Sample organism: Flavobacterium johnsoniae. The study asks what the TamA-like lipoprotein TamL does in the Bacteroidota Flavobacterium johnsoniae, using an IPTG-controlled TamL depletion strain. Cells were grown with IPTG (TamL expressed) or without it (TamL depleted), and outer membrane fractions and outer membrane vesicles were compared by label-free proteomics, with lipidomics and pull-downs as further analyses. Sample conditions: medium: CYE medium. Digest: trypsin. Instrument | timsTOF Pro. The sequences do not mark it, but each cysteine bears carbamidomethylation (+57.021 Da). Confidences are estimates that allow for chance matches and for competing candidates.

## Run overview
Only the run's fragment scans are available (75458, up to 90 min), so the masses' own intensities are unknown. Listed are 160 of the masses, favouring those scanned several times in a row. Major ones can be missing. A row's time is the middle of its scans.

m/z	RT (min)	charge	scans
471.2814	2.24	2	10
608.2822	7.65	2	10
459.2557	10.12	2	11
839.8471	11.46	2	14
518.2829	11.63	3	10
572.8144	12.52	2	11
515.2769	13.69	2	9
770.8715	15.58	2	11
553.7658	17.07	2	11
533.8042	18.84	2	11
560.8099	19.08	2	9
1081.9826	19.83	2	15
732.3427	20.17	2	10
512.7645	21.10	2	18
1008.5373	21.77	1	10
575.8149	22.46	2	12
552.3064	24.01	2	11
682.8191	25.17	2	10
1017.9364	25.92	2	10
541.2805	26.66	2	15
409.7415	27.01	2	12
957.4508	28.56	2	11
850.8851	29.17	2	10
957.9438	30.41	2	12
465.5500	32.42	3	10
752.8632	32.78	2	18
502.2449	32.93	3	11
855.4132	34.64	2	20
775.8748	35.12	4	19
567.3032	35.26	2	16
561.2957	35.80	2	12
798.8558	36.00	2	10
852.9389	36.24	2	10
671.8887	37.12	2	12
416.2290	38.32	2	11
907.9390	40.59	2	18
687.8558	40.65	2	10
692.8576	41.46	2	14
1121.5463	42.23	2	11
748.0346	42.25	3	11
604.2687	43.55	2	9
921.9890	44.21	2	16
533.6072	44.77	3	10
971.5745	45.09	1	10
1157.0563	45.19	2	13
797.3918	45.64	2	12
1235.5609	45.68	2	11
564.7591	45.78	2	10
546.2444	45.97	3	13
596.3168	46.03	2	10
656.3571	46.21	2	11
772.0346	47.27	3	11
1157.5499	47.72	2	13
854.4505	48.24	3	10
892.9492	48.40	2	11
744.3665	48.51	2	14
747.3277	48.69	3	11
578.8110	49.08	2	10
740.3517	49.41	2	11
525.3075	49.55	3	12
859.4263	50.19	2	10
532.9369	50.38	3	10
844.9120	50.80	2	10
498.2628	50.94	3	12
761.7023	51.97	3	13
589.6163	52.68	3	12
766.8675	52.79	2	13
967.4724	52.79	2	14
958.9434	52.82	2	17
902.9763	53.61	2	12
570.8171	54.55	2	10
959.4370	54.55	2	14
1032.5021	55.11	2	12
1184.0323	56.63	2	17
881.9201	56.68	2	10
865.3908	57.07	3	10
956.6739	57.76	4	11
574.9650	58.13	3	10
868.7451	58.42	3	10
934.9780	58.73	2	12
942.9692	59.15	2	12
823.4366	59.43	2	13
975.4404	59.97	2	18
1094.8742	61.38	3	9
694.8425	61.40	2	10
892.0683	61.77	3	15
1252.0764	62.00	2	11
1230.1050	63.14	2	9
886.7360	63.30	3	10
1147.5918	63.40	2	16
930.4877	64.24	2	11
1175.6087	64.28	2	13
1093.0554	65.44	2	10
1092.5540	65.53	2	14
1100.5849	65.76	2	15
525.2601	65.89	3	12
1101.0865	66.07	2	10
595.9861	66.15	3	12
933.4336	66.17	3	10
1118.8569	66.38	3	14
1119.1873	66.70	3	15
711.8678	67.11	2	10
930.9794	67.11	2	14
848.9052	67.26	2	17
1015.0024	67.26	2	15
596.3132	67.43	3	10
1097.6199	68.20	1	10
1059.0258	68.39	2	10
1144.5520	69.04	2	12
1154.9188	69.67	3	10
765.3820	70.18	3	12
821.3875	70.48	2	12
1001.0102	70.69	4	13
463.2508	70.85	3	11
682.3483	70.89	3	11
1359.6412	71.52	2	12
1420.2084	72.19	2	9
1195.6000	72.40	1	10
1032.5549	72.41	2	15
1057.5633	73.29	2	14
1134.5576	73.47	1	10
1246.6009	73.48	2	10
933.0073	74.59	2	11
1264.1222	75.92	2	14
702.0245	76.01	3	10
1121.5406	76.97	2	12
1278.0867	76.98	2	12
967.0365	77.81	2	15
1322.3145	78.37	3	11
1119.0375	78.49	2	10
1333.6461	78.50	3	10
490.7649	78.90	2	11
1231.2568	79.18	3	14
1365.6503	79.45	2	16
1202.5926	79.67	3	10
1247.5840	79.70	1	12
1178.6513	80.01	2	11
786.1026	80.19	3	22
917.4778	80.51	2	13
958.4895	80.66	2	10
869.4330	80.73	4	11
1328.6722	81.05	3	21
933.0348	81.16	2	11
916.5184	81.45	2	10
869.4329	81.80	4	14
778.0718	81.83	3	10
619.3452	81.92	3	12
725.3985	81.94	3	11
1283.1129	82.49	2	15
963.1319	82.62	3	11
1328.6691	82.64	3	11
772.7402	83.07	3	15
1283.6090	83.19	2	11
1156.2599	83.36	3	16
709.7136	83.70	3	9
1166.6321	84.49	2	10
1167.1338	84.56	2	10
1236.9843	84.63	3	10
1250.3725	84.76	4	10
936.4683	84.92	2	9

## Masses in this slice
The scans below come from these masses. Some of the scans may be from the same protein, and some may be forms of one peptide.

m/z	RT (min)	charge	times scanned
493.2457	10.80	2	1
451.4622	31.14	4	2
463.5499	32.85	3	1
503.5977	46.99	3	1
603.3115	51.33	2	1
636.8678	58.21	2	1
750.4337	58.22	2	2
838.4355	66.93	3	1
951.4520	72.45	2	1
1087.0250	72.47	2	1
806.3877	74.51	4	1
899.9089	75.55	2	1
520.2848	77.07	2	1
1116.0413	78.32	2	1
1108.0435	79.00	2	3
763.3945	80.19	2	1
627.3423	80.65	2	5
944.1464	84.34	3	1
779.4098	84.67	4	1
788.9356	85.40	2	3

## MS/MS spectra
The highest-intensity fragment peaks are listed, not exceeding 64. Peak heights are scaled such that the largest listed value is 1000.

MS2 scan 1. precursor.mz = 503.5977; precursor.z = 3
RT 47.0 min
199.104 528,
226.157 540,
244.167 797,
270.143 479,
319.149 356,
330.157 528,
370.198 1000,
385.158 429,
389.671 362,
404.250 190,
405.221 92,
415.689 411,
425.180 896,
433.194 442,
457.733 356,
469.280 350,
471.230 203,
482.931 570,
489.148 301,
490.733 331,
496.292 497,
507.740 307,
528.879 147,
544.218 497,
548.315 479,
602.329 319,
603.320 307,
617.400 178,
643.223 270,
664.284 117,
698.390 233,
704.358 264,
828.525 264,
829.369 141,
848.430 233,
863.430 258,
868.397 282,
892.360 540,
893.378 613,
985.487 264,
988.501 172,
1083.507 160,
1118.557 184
Interpretation: HIHM(+15.99)ENNILFPK
Certainty: 90%
Source protein: Regulator of cell morphogenesis and NO signaling (SAMN05444388_11232, A0A1M6ZMF3)
Identified fragments:
y2: 244.167
y5: 617.400
b5: 664.284
b6²⁺: 389.671
b7: 892.360
b9: 1118.557
y2-H2O: 226.157
b3-H2O: 370.198

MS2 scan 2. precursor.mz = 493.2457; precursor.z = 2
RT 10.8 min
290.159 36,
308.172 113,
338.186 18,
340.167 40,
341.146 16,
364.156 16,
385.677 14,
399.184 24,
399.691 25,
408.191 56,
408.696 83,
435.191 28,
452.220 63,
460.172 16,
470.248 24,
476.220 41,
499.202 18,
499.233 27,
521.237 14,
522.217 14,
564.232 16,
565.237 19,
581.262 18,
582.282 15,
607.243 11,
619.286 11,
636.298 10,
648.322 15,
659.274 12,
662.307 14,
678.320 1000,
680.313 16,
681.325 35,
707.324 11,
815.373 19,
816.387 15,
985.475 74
Interpretation: GIHPENYR
Certainty: 99%
Source protein: 50S ribosomal protein L31 (SAMN05444388_10390, A0A1M5KIG2)
Identified fragments:
y2: 338.186
y3: 452.220
y4: 581.262
y5: 678.320
y6: 815.373
y6²⁺: 408.191
b3: 308.172
b6: 648.322
y3-NH3: 435.191
y4-NH3: 564.232
y6-H2O²⁺: 399.184
b3-H2O: 290.159
int(PEN): 341.146

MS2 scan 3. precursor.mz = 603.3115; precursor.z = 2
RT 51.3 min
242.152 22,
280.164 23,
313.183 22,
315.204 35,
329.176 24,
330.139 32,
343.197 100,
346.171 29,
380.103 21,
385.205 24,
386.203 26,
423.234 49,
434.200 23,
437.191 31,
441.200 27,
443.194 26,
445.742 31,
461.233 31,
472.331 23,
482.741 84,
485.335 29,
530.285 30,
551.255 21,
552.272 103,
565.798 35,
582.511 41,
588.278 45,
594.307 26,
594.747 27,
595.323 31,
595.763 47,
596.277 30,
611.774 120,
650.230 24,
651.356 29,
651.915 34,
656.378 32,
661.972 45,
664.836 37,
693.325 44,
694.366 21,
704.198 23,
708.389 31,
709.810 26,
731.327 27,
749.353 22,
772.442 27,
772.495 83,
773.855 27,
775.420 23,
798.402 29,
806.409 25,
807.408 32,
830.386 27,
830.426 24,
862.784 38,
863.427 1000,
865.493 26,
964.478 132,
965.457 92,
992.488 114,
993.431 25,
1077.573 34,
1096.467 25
Interpretation: GAITPDVETFR
Certainty: 99%
Source protein: tRNA uridine(34) hydroxylase (trhO, A5FLI0)
Identified fragments:
y3: 423.234
y4: 552.272
y5: 651.356
y7: 863.427
y8: 964.478
y8²⁺: 482.741
y9: 1077.573
b3: 242.152
b4: 343.197
y6-NH3: 749.353
y9-H2O²⁺: 530.285
y10-H2O²⁺: 565.798
a4: 315.204
precursor-H2O²⁺: 594.307
int(PDVE): 441.200

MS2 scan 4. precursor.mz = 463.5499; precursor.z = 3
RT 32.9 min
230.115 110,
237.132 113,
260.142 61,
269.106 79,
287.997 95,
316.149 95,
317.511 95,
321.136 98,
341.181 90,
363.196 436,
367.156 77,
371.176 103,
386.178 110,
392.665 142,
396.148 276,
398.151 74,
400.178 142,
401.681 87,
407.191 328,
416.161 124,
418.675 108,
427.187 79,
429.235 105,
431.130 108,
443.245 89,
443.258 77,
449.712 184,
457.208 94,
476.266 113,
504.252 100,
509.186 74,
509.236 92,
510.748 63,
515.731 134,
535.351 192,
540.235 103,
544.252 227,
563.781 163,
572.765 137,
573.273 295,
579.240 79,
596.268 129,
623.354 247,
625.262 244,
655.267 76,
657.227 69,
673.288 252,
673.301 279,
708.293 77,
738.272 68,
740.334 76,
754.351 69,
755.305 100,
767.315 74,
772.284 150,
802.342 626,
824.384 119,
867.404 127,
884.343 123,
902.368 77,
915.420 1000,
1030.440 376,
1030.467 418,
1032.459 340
Interpretation: ASSLDLEEHMEK
Certainty: 99%
Source protein: Regulator of cell morphogenesis and NO signaling (SAMN05444388_11232, A0A1M6ZMF3)
Identified fragments:
y3: 407.191
y4: 544.252
y5: 673.301
y6: 802.342
y6²⁺: 401.681
y7: 915.420
y8: 1030.440
y8²⁺: 515.731
y6-H2O²⁺: 392.665
b4-H2O: 341.181
int(SLD): 316.149
int(EEH): 396.148
int(EHM): 398.151
int(SLDL): 429.235
int(LEEH): 509.236

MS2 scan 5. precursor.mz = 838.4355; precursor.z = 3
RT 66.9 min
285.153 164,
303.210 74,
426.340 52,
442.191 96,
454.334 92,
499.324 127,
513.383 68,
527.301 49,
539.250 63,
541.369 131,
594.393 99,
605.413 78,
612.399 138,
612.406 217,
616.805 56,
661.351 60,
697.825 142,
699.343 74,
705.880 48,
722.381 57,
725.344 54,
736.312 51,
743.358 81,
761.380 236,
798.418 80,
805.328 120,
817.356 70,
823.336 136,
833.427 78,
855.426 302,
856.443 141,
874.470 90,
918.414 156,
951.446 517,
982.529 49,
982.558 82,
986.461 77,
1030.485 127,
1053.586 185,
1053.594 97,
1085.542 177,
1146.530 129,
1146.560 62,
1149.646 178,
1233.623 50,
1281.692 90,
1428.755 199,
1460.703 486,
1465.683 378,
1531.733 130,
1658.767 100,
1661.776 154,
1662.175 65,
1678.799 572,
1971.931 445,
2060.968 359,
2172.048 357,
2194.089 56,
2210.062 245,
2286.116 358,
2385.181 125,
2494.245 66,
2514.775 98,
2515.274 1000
Interpretation: KVIISAPSADAPMFVMGVNHETAK
Certainty: 99%
Source protein: Glyceraldehyde-3-phosphate dehydrogenase (SAMN05444388_10260, A0A1M6XR97)
Identified fragments:
y6: 699.343
y7: 798.418
y8: 855.426
y9: 986.461
y10: 1085.542
y11²⁺: 616.805
y13: 1460.703
y14: 1531.733
y18²⁺: 951.446
y20²⁺: 1030.485
y22: 2286.116
y23: 2385.181
b4: 454.334
b5: 541.369
b6: 612.406
b10: 982.558
b11: 1053.594
b11²⁺: 527.301
b13: 1281.692
b14: 1428.755
b6-H2O: 594.393
b14-H2O²⁺: 705.880
a4: 426.340
int(PSADA): 442.191

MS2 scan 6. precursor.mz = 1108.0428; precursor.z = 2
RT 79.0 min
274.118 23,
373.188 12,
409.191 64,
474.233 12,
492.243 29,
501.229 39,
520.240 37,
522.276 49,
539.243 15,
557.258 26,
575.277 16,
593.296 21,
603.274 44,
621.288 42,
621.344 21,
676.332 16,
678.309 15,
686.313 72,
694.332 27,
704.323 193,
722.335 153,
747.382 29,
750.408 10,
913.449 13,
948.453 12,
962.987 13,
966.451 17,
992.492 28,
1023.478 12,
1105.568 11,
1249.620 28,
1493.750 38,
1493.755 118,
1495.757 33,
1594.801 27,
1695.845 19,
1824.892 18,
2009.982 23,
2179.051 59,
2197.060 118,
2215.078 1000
Interpretation: GFSVETTPFGSIENQVIMMK
Certainty: 99%
Source protein: Regulator of cell morphogenesis and NO signaling (SAMN05444388_11232, A0A1M6ZMF3)
Identified fragments:
y3: 409.191
y4: 522.276
y5: 621.344
y8: 992.492
y9: 1105.568
y11: 1249.620
y13: 1493.750
y13²⁺: 747.382
y14: 1594.801
y15: 1695.845
y16: 1824.892
b5: 520.240
b6: 621.288
b7: 722.335
b9: 966.451
b10: 1023.478
b3-H2O: 274.118
b4-H2O: 373.188
b6-H2O: 603.274
b7-H2O: 704.323
b9-H2O: 948.453
a5: 492.243
a6: 593.296
precursor: 2215.078

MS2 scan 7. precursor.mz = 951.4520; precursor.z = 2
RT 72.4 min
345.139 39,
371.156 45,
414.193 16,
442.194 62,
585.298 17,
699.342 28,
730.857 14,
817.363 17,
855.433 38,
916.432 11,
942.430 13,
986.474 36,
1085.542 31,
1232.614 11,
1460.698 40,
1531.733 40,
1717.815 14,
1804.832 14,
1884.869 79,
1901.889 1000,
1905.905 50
Compared with scan 5, the neutral mass is about 611.40 Da lighter. Recurring here: that scan's y6, y8, y9, y10, y13 and y14. Moved by the same mass: that scan's b10 to 371.156 (b4 here), b11 to 442.194 (b5 here), b14 to 817.363 (b8 here).
Interpretation: PSADAPMFVMGVNHETAK
Certainty: 99%
Source protein: Glyceraldehyde-3-phosphate dehydrogenase (SAMN05444388_10260, A0A1M6XR97)
Identified fragments:
y5: 585.298
y6: 699.342
y8: 855.433
y9: 986.474
y10: 1085.542
y11: 1232.614
y13: 1460.698
y13²⁺: 730.857
y14: 1531.733
y16: 1717.815
y17: 1804.832
b4: 371.156
b5: 442.194
b8: 817.363
b9: 916.432
precursor-H2O²⁺: 942.430
precursor: 1901.889
int(SADA): 345.139

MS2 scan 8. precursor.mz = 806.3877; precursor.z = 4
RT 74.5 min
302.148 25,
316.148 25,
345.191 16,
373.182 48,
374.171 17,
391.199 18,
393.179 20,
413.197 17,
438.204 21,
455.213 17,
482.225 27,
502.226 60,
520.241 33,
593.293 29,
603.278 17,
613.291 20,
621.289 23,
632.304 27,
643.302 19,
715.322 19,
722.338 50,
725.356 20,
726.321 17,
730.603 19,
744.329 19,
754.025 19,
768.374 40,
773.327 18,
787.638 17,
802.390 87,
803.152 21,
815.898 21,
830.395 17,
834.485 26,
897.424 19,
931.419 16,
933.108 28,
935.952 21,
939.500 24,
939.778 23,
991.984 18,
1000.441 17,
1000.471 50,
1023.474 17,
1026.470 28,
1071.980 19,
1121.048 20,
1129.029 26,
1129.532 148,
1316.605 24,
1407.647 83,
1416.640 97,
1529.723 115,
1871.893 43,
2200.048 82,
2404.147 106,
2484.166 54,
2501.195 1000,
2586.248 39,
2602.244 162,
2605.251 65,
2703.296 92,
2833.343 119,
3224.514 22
Relative to scan 6, this peptide measures about 1007.45 Da heavier. Recurring here: scan 6's b5, b6, b7 and b10. Moved by the same mass: scan 6's y3 to 1416.640 (y12 here), y4 to 1529.723 (y13 here), y13 to 2501.195 (y22 here), y14 to 2602.244 (y23 here), y15 to 2703.296 (y24 here).
Interpretation: GFSVETTPFGSIENQVIMMKEEHAAEGQR
Certainty: 99%
Source protein: Regulator of cell morphogenesis and NO signaling (SAMN05444388_11232, A0A1M6ZMF3)
Identified fragments:
y7: 768.374
y8: 897.424
y9: 1026.470
y11²⁺: 643.302
y12: 1416.640
y13: 1529.723
y16²⁺: 935.952
y17²⁺: 1000.471
y19: 2200.048
y21: 2404.147
y22: 2501.195
y23: 2602.244
y24: 2703.296
b4: 391.199
b5: 520.241
b6: 621.289
b7: 722.338
b10: 1023.474
y22-NH3: 2484.166
b5-H2O: 502.226
b6-H2O: 603.278
a6: 593.293
int(PFG): 302.148

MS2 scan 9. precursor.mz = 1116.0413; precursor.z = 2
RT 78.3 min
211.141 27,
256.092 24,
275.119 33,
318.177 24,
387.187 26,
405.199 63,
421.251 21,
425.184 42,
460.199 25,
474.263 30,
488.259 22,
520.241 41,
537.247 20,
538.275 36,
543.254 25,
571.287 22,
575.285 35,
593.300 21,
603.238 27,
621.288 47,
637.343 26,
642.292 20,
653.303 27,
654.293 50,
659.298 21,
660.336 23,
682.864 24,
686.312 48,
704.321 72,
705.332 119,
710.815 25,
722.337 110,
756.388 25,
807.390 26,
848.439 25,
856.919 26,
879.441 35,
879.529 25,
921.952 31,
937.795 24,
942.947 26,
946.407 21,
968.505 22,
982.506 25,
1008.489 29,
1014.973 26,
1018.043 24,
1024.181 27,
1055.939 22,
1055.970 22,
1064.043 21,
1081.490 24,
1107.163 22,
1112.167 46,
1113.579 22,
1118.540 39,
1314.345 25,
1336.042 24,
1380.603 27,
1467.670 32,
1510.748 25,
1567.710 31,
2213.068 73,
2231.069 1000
Interpretation: GFSVETTPFGSIENQVIM(+15.99)MK
Certainty: 45%
Alternative assignments: GFSVETTPFGSIENQVIMM(+15.99)K (confidence 40%)
These differ only in where the modification sits.
Source protein: Regulator of cell morphogenesis and NO signaling (SAMN05444388_11232, A0A1M6ZMF3)
Identified fragments, assuming the first:
y3: 425.184
y4: 538.275
y5: 637.343
y7: 879.441
y8: 1008.489
b5: 520.241
b6: 621.288
b7: 722.337
b7-H2O: 704.321
precursor: 2231.069

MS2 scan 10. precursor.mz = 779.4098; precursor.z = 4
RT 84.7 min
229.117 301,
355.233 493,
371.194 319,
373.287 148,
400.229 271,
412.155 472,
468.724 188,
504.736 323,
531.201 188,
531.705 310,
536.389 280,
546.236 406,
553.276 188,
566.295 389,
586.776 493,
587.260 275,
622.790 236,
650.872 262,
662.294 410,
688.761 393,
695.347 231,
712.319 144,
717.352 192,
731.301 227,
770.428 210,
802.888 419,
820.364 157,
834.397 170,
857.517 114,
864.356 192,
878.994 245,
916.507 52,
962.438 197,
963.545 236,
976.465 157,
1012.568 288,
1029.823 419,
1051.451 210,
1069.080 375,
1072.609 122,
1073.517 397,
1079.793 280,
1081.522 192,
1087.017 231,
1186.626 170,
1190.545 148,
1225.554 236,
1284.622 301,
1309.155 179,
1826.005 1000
Interpretation: ESFNRDNVEVVAINDLLDVDHLAYLLK
Certainty: 90%
Source protein: Glyceraldehyde-3-phosphate dehydrogenase (SAMN05444388_10260, A0A1M6XR97)
Identified fragments:
y3: 373.287
y7: 857.517
y10: 1186.626
y16: 1826.005
y18²⁺: 1012.568
b8: 962.438
b9²⁺: 546.236
b10: 1190.545
b6-H2O: 731.301
b10-H2O²⁺: 586.776
b10-NH3²⁺: 587.260

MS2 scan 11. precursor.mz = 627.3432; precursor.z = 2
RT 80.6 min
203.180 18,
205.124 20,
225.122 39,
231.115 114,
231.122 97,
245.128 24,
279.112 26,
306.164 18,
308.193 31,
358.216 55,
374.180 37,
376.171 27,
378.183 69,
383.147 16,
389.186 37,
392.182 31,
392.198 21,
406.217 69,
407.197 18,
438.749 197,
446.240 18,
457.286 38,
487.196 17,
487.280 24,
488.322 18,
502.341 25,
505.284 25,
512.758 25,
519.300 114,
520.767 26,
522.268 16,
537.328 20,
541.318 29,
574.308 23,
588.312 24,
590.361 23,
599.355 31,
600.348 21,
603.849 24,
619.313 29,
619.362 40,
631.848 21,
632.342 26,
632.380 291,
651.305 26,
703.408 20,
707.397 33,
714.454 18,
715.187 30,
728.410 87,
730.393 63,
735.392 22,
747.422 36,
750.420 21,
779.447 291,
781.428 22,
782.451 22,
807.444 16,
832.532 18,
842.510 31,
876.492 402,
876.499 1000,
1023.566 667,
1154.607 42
Interpretation: VMFPFIIQMK
Certainty: 99%
Source protein: Regulator of cell morphogenesis and NO signaling (SAMN05444388_11232, A0A1M6ZMF3)
Identified fragments:
y3: 406.217
y4: 519.300
y5: 632.380
y6: 779.447
y7: 876.499
y7²⁺: 438.749
y8: 1023.566
y9: 1154.607
b2: 231.115
b3: 378.183
b6: 735.392
y3-NH3: 389.186
a6: 707.397
int(FP): 245.128
int(MFP): 376.171
int(FPF): 392.198
int(PFIIQ): 599.355
int(PFIIQM): 730.393

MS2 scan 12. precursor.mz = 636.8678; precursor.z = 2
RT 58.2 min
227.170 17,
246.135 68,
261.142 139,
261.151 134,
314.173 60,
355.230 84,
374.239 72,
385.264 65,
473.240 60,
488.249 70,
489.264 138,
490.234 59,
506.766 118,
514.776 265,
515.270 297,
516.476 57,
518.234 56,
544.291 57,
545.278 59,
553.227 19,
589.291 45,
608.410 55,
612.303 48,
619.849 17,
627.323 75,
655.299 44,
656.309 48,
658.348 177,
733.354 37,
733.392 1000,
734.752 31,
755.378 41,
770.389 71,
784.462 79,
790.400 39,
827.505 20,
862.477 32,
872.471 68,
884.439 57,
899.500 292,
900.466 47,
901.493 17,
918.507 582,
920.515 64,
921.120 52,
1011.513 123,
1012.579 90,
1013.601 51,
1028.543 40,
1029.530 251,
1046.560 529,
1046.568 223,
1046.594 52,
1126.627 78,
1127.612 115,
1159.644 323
Interpretation: LIQGKPFDINK
Certainty: 99%
Source protein: 5'-Nucleotidase domain protein (Fjoh_3472, A5FE84)
Identified fragments:
y2: 261.151
y3: 374.239
y4: 489.264
y6: 733.392
y8: 918.507
y9: 1046.560
y10: 1159.644
b3: 355.230
b7: 784.462
b8: 899.500
b9: 1012.579
b10: 1126.627
y8-NH3: 901.493
y9-H2O: 1028.543
y9-NH3: 1029.530
y9-H2O²⁺: 514.776
y9-NH3²⁺: 515.270
int(PFDI): 473.240
int(KPFD): 488.249

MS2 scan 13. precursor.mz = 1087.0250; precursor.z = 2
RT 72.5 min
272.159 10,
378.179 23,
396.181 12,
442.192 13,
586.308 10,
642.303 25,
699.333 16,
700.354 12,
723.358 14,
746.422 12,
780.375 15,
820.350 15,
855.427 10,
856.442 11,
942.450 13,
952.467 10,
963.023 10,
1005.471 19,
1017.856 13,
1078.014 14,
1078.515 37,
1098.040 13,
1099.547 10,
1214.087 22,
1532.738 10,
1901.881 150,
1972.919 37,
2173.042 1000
Compared with scan 7, the neutral mass is about 271.15 Da heavier. The peaks in common include scan 7's y6 and y8. Moved by the same mass: that scan's b4 to 642.303 (b7 here).
Interpretation: ISAPSADAPMFVMGVNHETAK
Certainty: 90%
Source protein: Glyceraldehyde-3-phosphate dehydrogenase (SAMN05444388_10260, A0A1M6XR97)
Identified fragments:
y6: 699.333
y8: 855.427
y18: 1901.881
y19: 1972.919
b3: 272.159
b7: 642.303
y18-H2O²⁺: 942.450
precursor-H2O²⁺: 1078.014
precursor-NH3²⁺: 1078.515
precursor: 2173.042
int(MFV): 378.179
int(PSADA): 442.192

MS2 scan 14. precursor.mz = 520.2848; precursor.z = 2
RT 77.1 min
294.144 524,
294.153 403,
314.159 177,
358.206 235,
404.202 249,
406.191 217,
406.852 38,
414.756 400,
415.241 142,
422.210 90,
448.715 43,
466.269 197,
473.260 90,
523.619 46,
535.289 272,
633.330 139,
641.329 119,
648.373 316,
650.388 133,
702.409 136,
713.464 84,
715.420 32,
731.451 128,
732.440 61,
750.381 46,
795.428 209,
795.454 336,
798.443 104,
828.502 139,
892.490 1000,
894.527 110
Interpretation: FPFIIQM(+15.99)K
Certainty: 99%
Source protein: Regulator of cell morphogenesis and NO signaling (SAMN05444388_11232, A0A1M6ZMF3)
Identified fragments:
y2: 294.144
y3: 422.210
y4: 535.289
y5: 648.373
y6: 795.454
y7: 892.490
y3-CH4SO: 358.206

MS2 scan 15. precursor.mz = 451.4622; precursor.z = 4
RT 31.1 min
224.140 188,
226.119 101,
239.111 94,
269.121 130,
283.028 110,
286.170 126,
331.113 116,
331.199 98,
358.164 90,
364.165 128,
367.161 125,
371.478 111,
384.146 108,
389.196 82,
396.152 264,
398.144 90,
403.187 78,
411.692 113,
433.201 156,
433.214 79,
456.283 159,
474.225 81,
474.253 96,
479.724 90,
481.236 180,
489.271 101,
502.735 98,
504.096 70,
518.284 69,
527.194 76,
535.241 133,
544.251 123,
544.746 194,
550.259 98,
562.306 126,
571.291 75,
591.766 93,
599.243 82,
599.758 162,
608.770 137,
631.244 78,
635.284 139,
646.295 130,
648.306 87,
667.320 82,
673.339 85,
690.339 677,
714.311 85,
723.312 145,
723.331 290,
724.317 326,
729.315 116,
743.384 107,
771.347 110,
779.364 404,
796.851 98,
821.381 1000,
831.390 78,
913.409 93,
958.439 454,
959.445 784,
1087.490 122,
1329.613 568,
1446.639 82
Relative to scan 4, the neutral mass is about 414.19 Da heavier. Moved by the same mass, divided by the ion's charge: that scan's y3 to 821.381 (y6 here), y4 to 958.439 (y7 here), y5 to 1087.490 (y8 here), y6²⁺ to 608.770 (y9²⁺ here), y7 to 1329.613 (y10 here).
Interpretation: ASSLDLEEHMEKEER
Certainty: 99%
Source protein: Regulator of cell morphogenesis and NO signaling (SAMN05444388_11232, A0A1M6ZMF3)
Identified fragments:
y3: 433.201
y5: 690.339
y6: 821.381
y7: 958.439
y7²⁺: 479.724
y8: 1087.490
y8²⁺: 544.251
y9²⁺: 608.770
y10: 1329.613
y12²⁺: 779.364
b5: 474.225
y8-H2O²⁺: 535.241
y9-H2O²⁺: 599.758
y11-NH3²⁺: 714.311
int(EEH): 396.152
int(EEHM): 527.194

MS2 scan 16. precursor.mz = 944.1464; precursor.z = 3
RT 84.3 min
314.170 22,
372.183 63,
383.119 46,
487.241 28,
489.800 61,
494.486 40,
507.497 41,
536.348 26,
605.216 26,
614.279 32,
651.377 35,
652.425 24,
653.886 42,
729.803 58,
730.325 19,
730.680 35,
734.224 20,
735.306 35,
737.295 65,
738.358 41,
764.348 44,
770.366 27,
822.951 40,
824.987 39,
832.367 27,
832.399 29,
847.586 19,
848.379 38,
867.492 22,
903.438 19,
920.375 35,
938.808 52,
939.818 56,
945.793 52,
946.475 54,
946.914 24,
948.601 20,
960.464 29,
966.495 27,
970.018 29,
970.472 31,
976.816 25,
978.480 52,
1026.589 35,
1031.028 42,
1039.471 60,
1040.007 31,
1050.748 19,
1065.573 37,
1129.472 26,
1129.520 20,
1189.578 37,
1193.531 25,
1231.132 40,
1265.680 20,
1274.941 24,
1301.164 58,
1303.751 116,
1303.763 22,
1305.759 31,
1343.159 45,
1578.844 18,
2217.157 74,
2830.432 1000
Interpretation: TQAANQSFDYKSWPLDLLTDYIIK
Certainty: 90%
Source protein: Regulator of cell morphogenesis and NO signaling (SAMN05444388_11232, A0A1M6ZMF3)
Identified fragments:
y4: 536.348
y5: 651.377
y8²⁺: 489.800
y11: 1303.751
y17²⁺: 1065.573
y18: 2217.157
y22²⁺: 1301.164
b4: 372.183
b6: 614.279
b8: 848.379
b13²⁺: 764.348
b18²⁺: 1040.007
precursor: 2830.432

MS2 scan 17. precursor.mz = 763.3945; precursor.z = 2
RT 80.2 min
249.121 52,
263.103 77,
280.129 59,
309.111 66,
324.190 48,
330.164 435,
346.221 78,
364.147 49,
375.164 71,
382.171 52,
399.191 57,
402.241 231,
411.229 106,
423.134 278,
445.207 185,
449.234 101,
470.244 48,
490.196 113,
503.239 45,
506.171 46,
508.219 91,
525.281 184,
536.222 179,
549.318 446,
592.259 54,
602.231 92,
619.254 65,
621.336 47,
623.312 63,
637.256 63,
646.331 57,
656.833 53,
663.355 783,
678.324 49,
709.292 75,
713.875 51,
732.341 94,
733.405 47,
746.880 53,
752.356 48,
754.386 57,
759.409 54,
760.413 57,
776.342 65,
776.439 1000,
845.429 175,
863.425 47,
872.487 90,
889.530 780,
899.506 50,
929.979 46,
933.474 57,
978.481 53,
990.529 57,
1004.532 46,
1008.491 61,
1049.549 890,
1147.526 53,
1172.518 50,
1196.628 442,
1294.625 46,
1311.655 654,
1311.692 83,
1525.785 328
Interpretation: TIDFCLLNFGGIR
Certainty: 99%
Source protein: 5'-Nucleotidase domain protein (Fjoh_3472, A5FE84)
Identified fragments:
y4: 402.241
y5: 549.318
y6: 663.355
y7: 776.439
y8: 889.530
y9: 1049.549
y9²⁺: 525.281
y10: 1196.628
y11: 1311.655
b3: 330.164
b5: 637.256
b7: 863.425
y6-NH3: 646.331
y7-NH3: 759.409
y8-NH3: 872.487
y11-NH3: 1294.625
b5-H2O: 619.254
b6-H2O: 732.341
b7-H2O: 845.429
precursor-H2O²⁺: 754.386
precursor: 1525.785
int(DF): 263.103
int(DFC): 423.134

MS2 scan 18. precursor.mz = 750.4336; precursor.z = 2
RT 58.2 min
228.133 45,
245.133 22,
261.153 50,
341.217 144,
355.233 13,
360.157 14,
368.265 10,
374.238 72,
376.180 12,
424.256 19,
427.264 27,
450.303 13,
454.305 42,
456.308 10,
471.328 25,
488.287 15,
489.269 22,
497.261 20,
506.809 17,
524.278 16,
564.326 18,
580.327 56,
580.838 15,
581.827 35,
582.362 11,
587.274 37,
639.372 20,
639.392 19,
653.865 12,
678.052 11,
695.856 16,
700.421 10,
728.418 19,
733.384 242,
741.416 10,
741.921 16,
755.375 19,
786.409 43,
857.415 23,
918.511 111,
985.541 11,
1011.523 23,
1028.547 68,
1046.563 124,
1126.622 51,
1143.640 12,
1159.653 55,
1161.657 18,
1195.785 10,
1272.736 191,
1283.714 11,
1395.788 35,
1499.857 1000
Compared with scan 12, this peptide measures about 227.13 Da heavier. Shared peaks include scan 12's y2, y3, y4, y6, y8, y9 and y10. Moved by the same mass: that scan's b3 to 582.362 (b5 here), b8 to 1126.622 (b10 here).
Interpretation: NILIQGKPFDINK
Certainty: 99%
Source protein: 5'-Nucleotidase domain protein (Fjoh_3472, A5FE84)
Identified fragments:
y2: 261.153
y3: 374.238
y4: 489.269
y6: 733.384
y8: 918.511
y9: 1046.563
y10: 1159.653
y10²⁺: 580.327
y11: 1272.736
b2: 228.133
b3: 341.217
b4: 454.305
b5: 582.362
b6: 639.392
b10: 1126.622
y9-H2O: 1028.547
b8-NH3²⁺: 424.256
precursor-H2O²⁺: 741.416
precursor-NH3²⁺: 741.921
precursor: 1499.857
int(LIQ): 355.233
int(PFD): 360.157
int(IQGK): 427.264

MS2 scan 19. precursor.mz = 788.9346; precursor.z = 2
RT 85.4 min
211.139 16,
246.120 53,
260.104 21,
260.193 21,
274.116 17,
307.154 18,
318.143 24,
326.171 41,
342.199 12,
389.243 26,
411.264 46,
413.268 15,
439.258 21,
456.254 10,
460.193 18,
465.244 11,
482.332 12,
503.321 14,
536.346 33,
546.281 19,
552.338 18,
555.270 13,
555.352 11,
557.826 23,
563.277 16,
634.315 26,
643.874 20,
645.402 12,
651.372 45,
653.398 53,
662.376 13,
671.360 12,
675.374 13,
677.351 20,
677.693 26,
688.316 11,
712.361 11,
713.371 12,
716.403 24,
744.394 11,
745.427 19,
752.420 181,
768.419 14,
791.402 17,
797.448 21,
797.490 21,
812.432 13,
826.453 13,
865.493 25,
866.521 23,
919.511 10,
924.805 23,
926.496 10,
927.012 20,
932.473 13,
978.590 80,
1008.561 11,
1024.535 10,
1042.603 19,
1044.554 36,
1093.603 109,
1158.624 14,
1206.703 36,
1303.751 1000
Relative to scan 16, the neutral mass is about 1253.56 Da lighter. Shared peaks include that scan's y4, y5 and y11.
Interpretation: SWPLDLLTDYIIK
Certainty: 99%
Source protein: Regulator of cell morphogenesis and NO signaling (SAMN05444388_11232, A0A1M6ZMF3)
Identified fragments:
y2: 260.193
y4: 536.346
y5: 651.372
y6: 752.420
y7: 865.493
y8: 978.590
y9: 1093.603
y10: 1206.703
y11: 1303.751
y12²⁺: 745.427
b2: 274.116
b6: 712.361
b8: 926.496
y11-NH3²⁺: 643.874
a2: 246.120
int(PLD): 326.171
int(PLDL): 439.258
int(PLDLL): 552.338

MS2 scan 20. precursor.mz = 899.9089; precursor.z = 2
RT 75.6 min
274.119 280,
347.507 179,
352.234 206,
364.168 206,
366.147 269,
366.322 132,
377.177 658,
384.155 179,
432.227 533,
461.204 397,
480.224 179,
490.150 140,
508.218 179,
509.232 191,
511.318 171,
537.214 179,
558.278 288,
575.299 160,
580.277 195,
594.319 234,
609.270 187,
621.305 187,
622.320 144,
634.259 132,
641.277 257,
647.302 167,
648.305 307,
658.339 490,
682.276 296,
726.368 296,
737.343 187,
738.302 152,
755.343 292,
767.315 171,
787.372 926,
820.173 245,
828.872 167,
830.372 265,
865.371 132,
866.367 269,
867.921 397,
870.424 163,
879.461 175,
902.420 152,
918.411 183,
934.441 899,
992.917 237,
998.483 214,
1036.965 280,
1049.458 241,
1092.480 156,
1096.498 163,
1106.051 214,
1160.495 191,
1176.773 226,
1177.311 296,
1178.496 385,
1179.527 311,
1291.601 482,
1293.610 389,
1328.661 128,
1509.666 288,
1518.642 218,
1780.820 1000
Interpretation: AAFSMLEDFEM(+15.99)NLHK
Certainty: 99%
Source protein: Regulator of cell morphogenesis and NO signaling (SAMN05444388_11232, A0A1M6ZMF3)
Identified fragments:
y5: 658.339
y6: 787.372
y7: 934.441
y8: 1049.458
y9: 1178.496
y10: 1291.601
y12: 1509.666
y12²⁺: 755.343
y13²⁺: 828.872
b4: 377.177
b5: 508.218
b6: 621.305
b8: 865.371
y9-H2O: 1160.495
a5: 480.224
int(FSM): 366.147
int(SMLE): 461.204

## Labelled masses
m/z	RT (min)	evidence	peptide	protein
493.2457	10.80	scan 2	GIHPENYR	50S ribosomal protein L31 (A0A1M5KIG2)
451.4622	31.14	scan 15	ASSLDLEEHMEKEER	Regulator of cell morphogenesis and NO signaling (A0A1M6ZMF3)
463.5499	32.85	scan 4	ASSLDLEEHMEK	Regulator of cell morphogenesis and NO signaling (A0A1M6ZMF3)
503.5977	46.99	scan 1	HIHM(+15.99)ENNILFPK	Regulator of cell morphogenesis and NO signaling (A0A1M6ZMF3)
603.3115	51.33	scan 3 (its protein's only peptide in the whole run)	GAITPDVETFR	trhO (rests on one peptide)
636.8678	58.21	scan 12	LIQGKPFDINK	5'-Nucleotidase domain protein (A5FE84)
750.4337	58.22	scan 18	NILIQGKPFDINK	5'-Nucleotidase domain protein (A5FE84)
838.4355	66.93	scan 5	KVIISAPSADAPMFVMGVNHETAK	Glyceraldehyde-3-phosphate dehydrogenase (A0A1M6XR97)
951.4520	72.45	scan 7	PSADAPMFVMGVNHETAK	Glyceraldehyde-3-phosphate dehydrogenase (A0A1M6XR97)
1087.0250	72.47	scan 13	ISAPSADAPMFVMGVNHETAK	Glyceraldehyde-3-phosphate dehydrogenase (A0A1M6XR97)
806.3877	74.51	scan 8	GFSVETTPFGSIENQVIMMKEEHAAEGQR	Regulator of cell morphogenesis and NO signaling (A0A1M6ZMF3)
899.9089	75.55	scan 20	AAFSMLEDFEM(+15.99)NLHK	Regulator of cell morphogenesis and NO signaling (A0A1M6ZMF3)
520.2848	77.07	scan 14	FPFIIQM(+15.99)K	Regulator of cell morphogenesis and NO signaling (A0A1M6ZMF3)
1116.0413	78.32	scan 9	GFSVETTPFGSIENQVIM(+15.99)MK (site uncertain)	Regulator of cell morphogenesis and NO signaling (A0A1M6ZMF3)
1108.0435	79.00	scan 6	GFSVETTPFGSIENQVIMMK	Regulator of cell morphogenesis and NO signaling (A0A1M6ZMF3)
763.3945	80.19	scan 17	TIDFCLLNFGGIR	5'-Nucleotidase domain protein (A5FE84)
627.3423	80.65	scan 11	VMFPFIIQMK	Regulator of cell morphogenesis and NO signaling (A0A1M6ZMF3)
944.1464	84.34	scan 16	TQAANQSFDYKSWPLDLLTDYIIK	Regulator of cell morphogenesis and NO signaling (A0A1M6ZMF3)
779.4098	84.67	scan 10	ESFNRDNVEVVAINDLLDVDHLAYLLK	Glyceraldehyde-3-phosphate dehydrogenase (A0A1M6XR97)
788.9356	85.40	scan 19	SWPLDLLTDYIIK	Regulator of cell morphogenesis and NO signaling (A0A1M6ZMF3)

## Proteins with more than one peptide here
- Scans 1, 4, 6, 8, 9, 11, 14, 15, 16, 19 and 20: 10 peptides of Regulator of cell morphogenesis and NO signaling (SAMN05444388_11232, A0A1M6ZMF3). These scans cover residues 61-84, 124-148, 154-182 and 205-231 of its 243 residues.
- Scans 5, 7, 10 and 13: 4 peptides of Glyceraldehyde-3-phosphate dehydrogenase (SAMN05444388_10260, A0A1M6XR97). These scans cover residues 21-47 and 117-140 of its 334 residues.
- Scans 12, 17 and 18: 3 peptides of 5'-Nucleotidase domain protein (Fjoh_3472, A5FE84). These scans cover residues 113-125 and 189-201 of its 259 residues.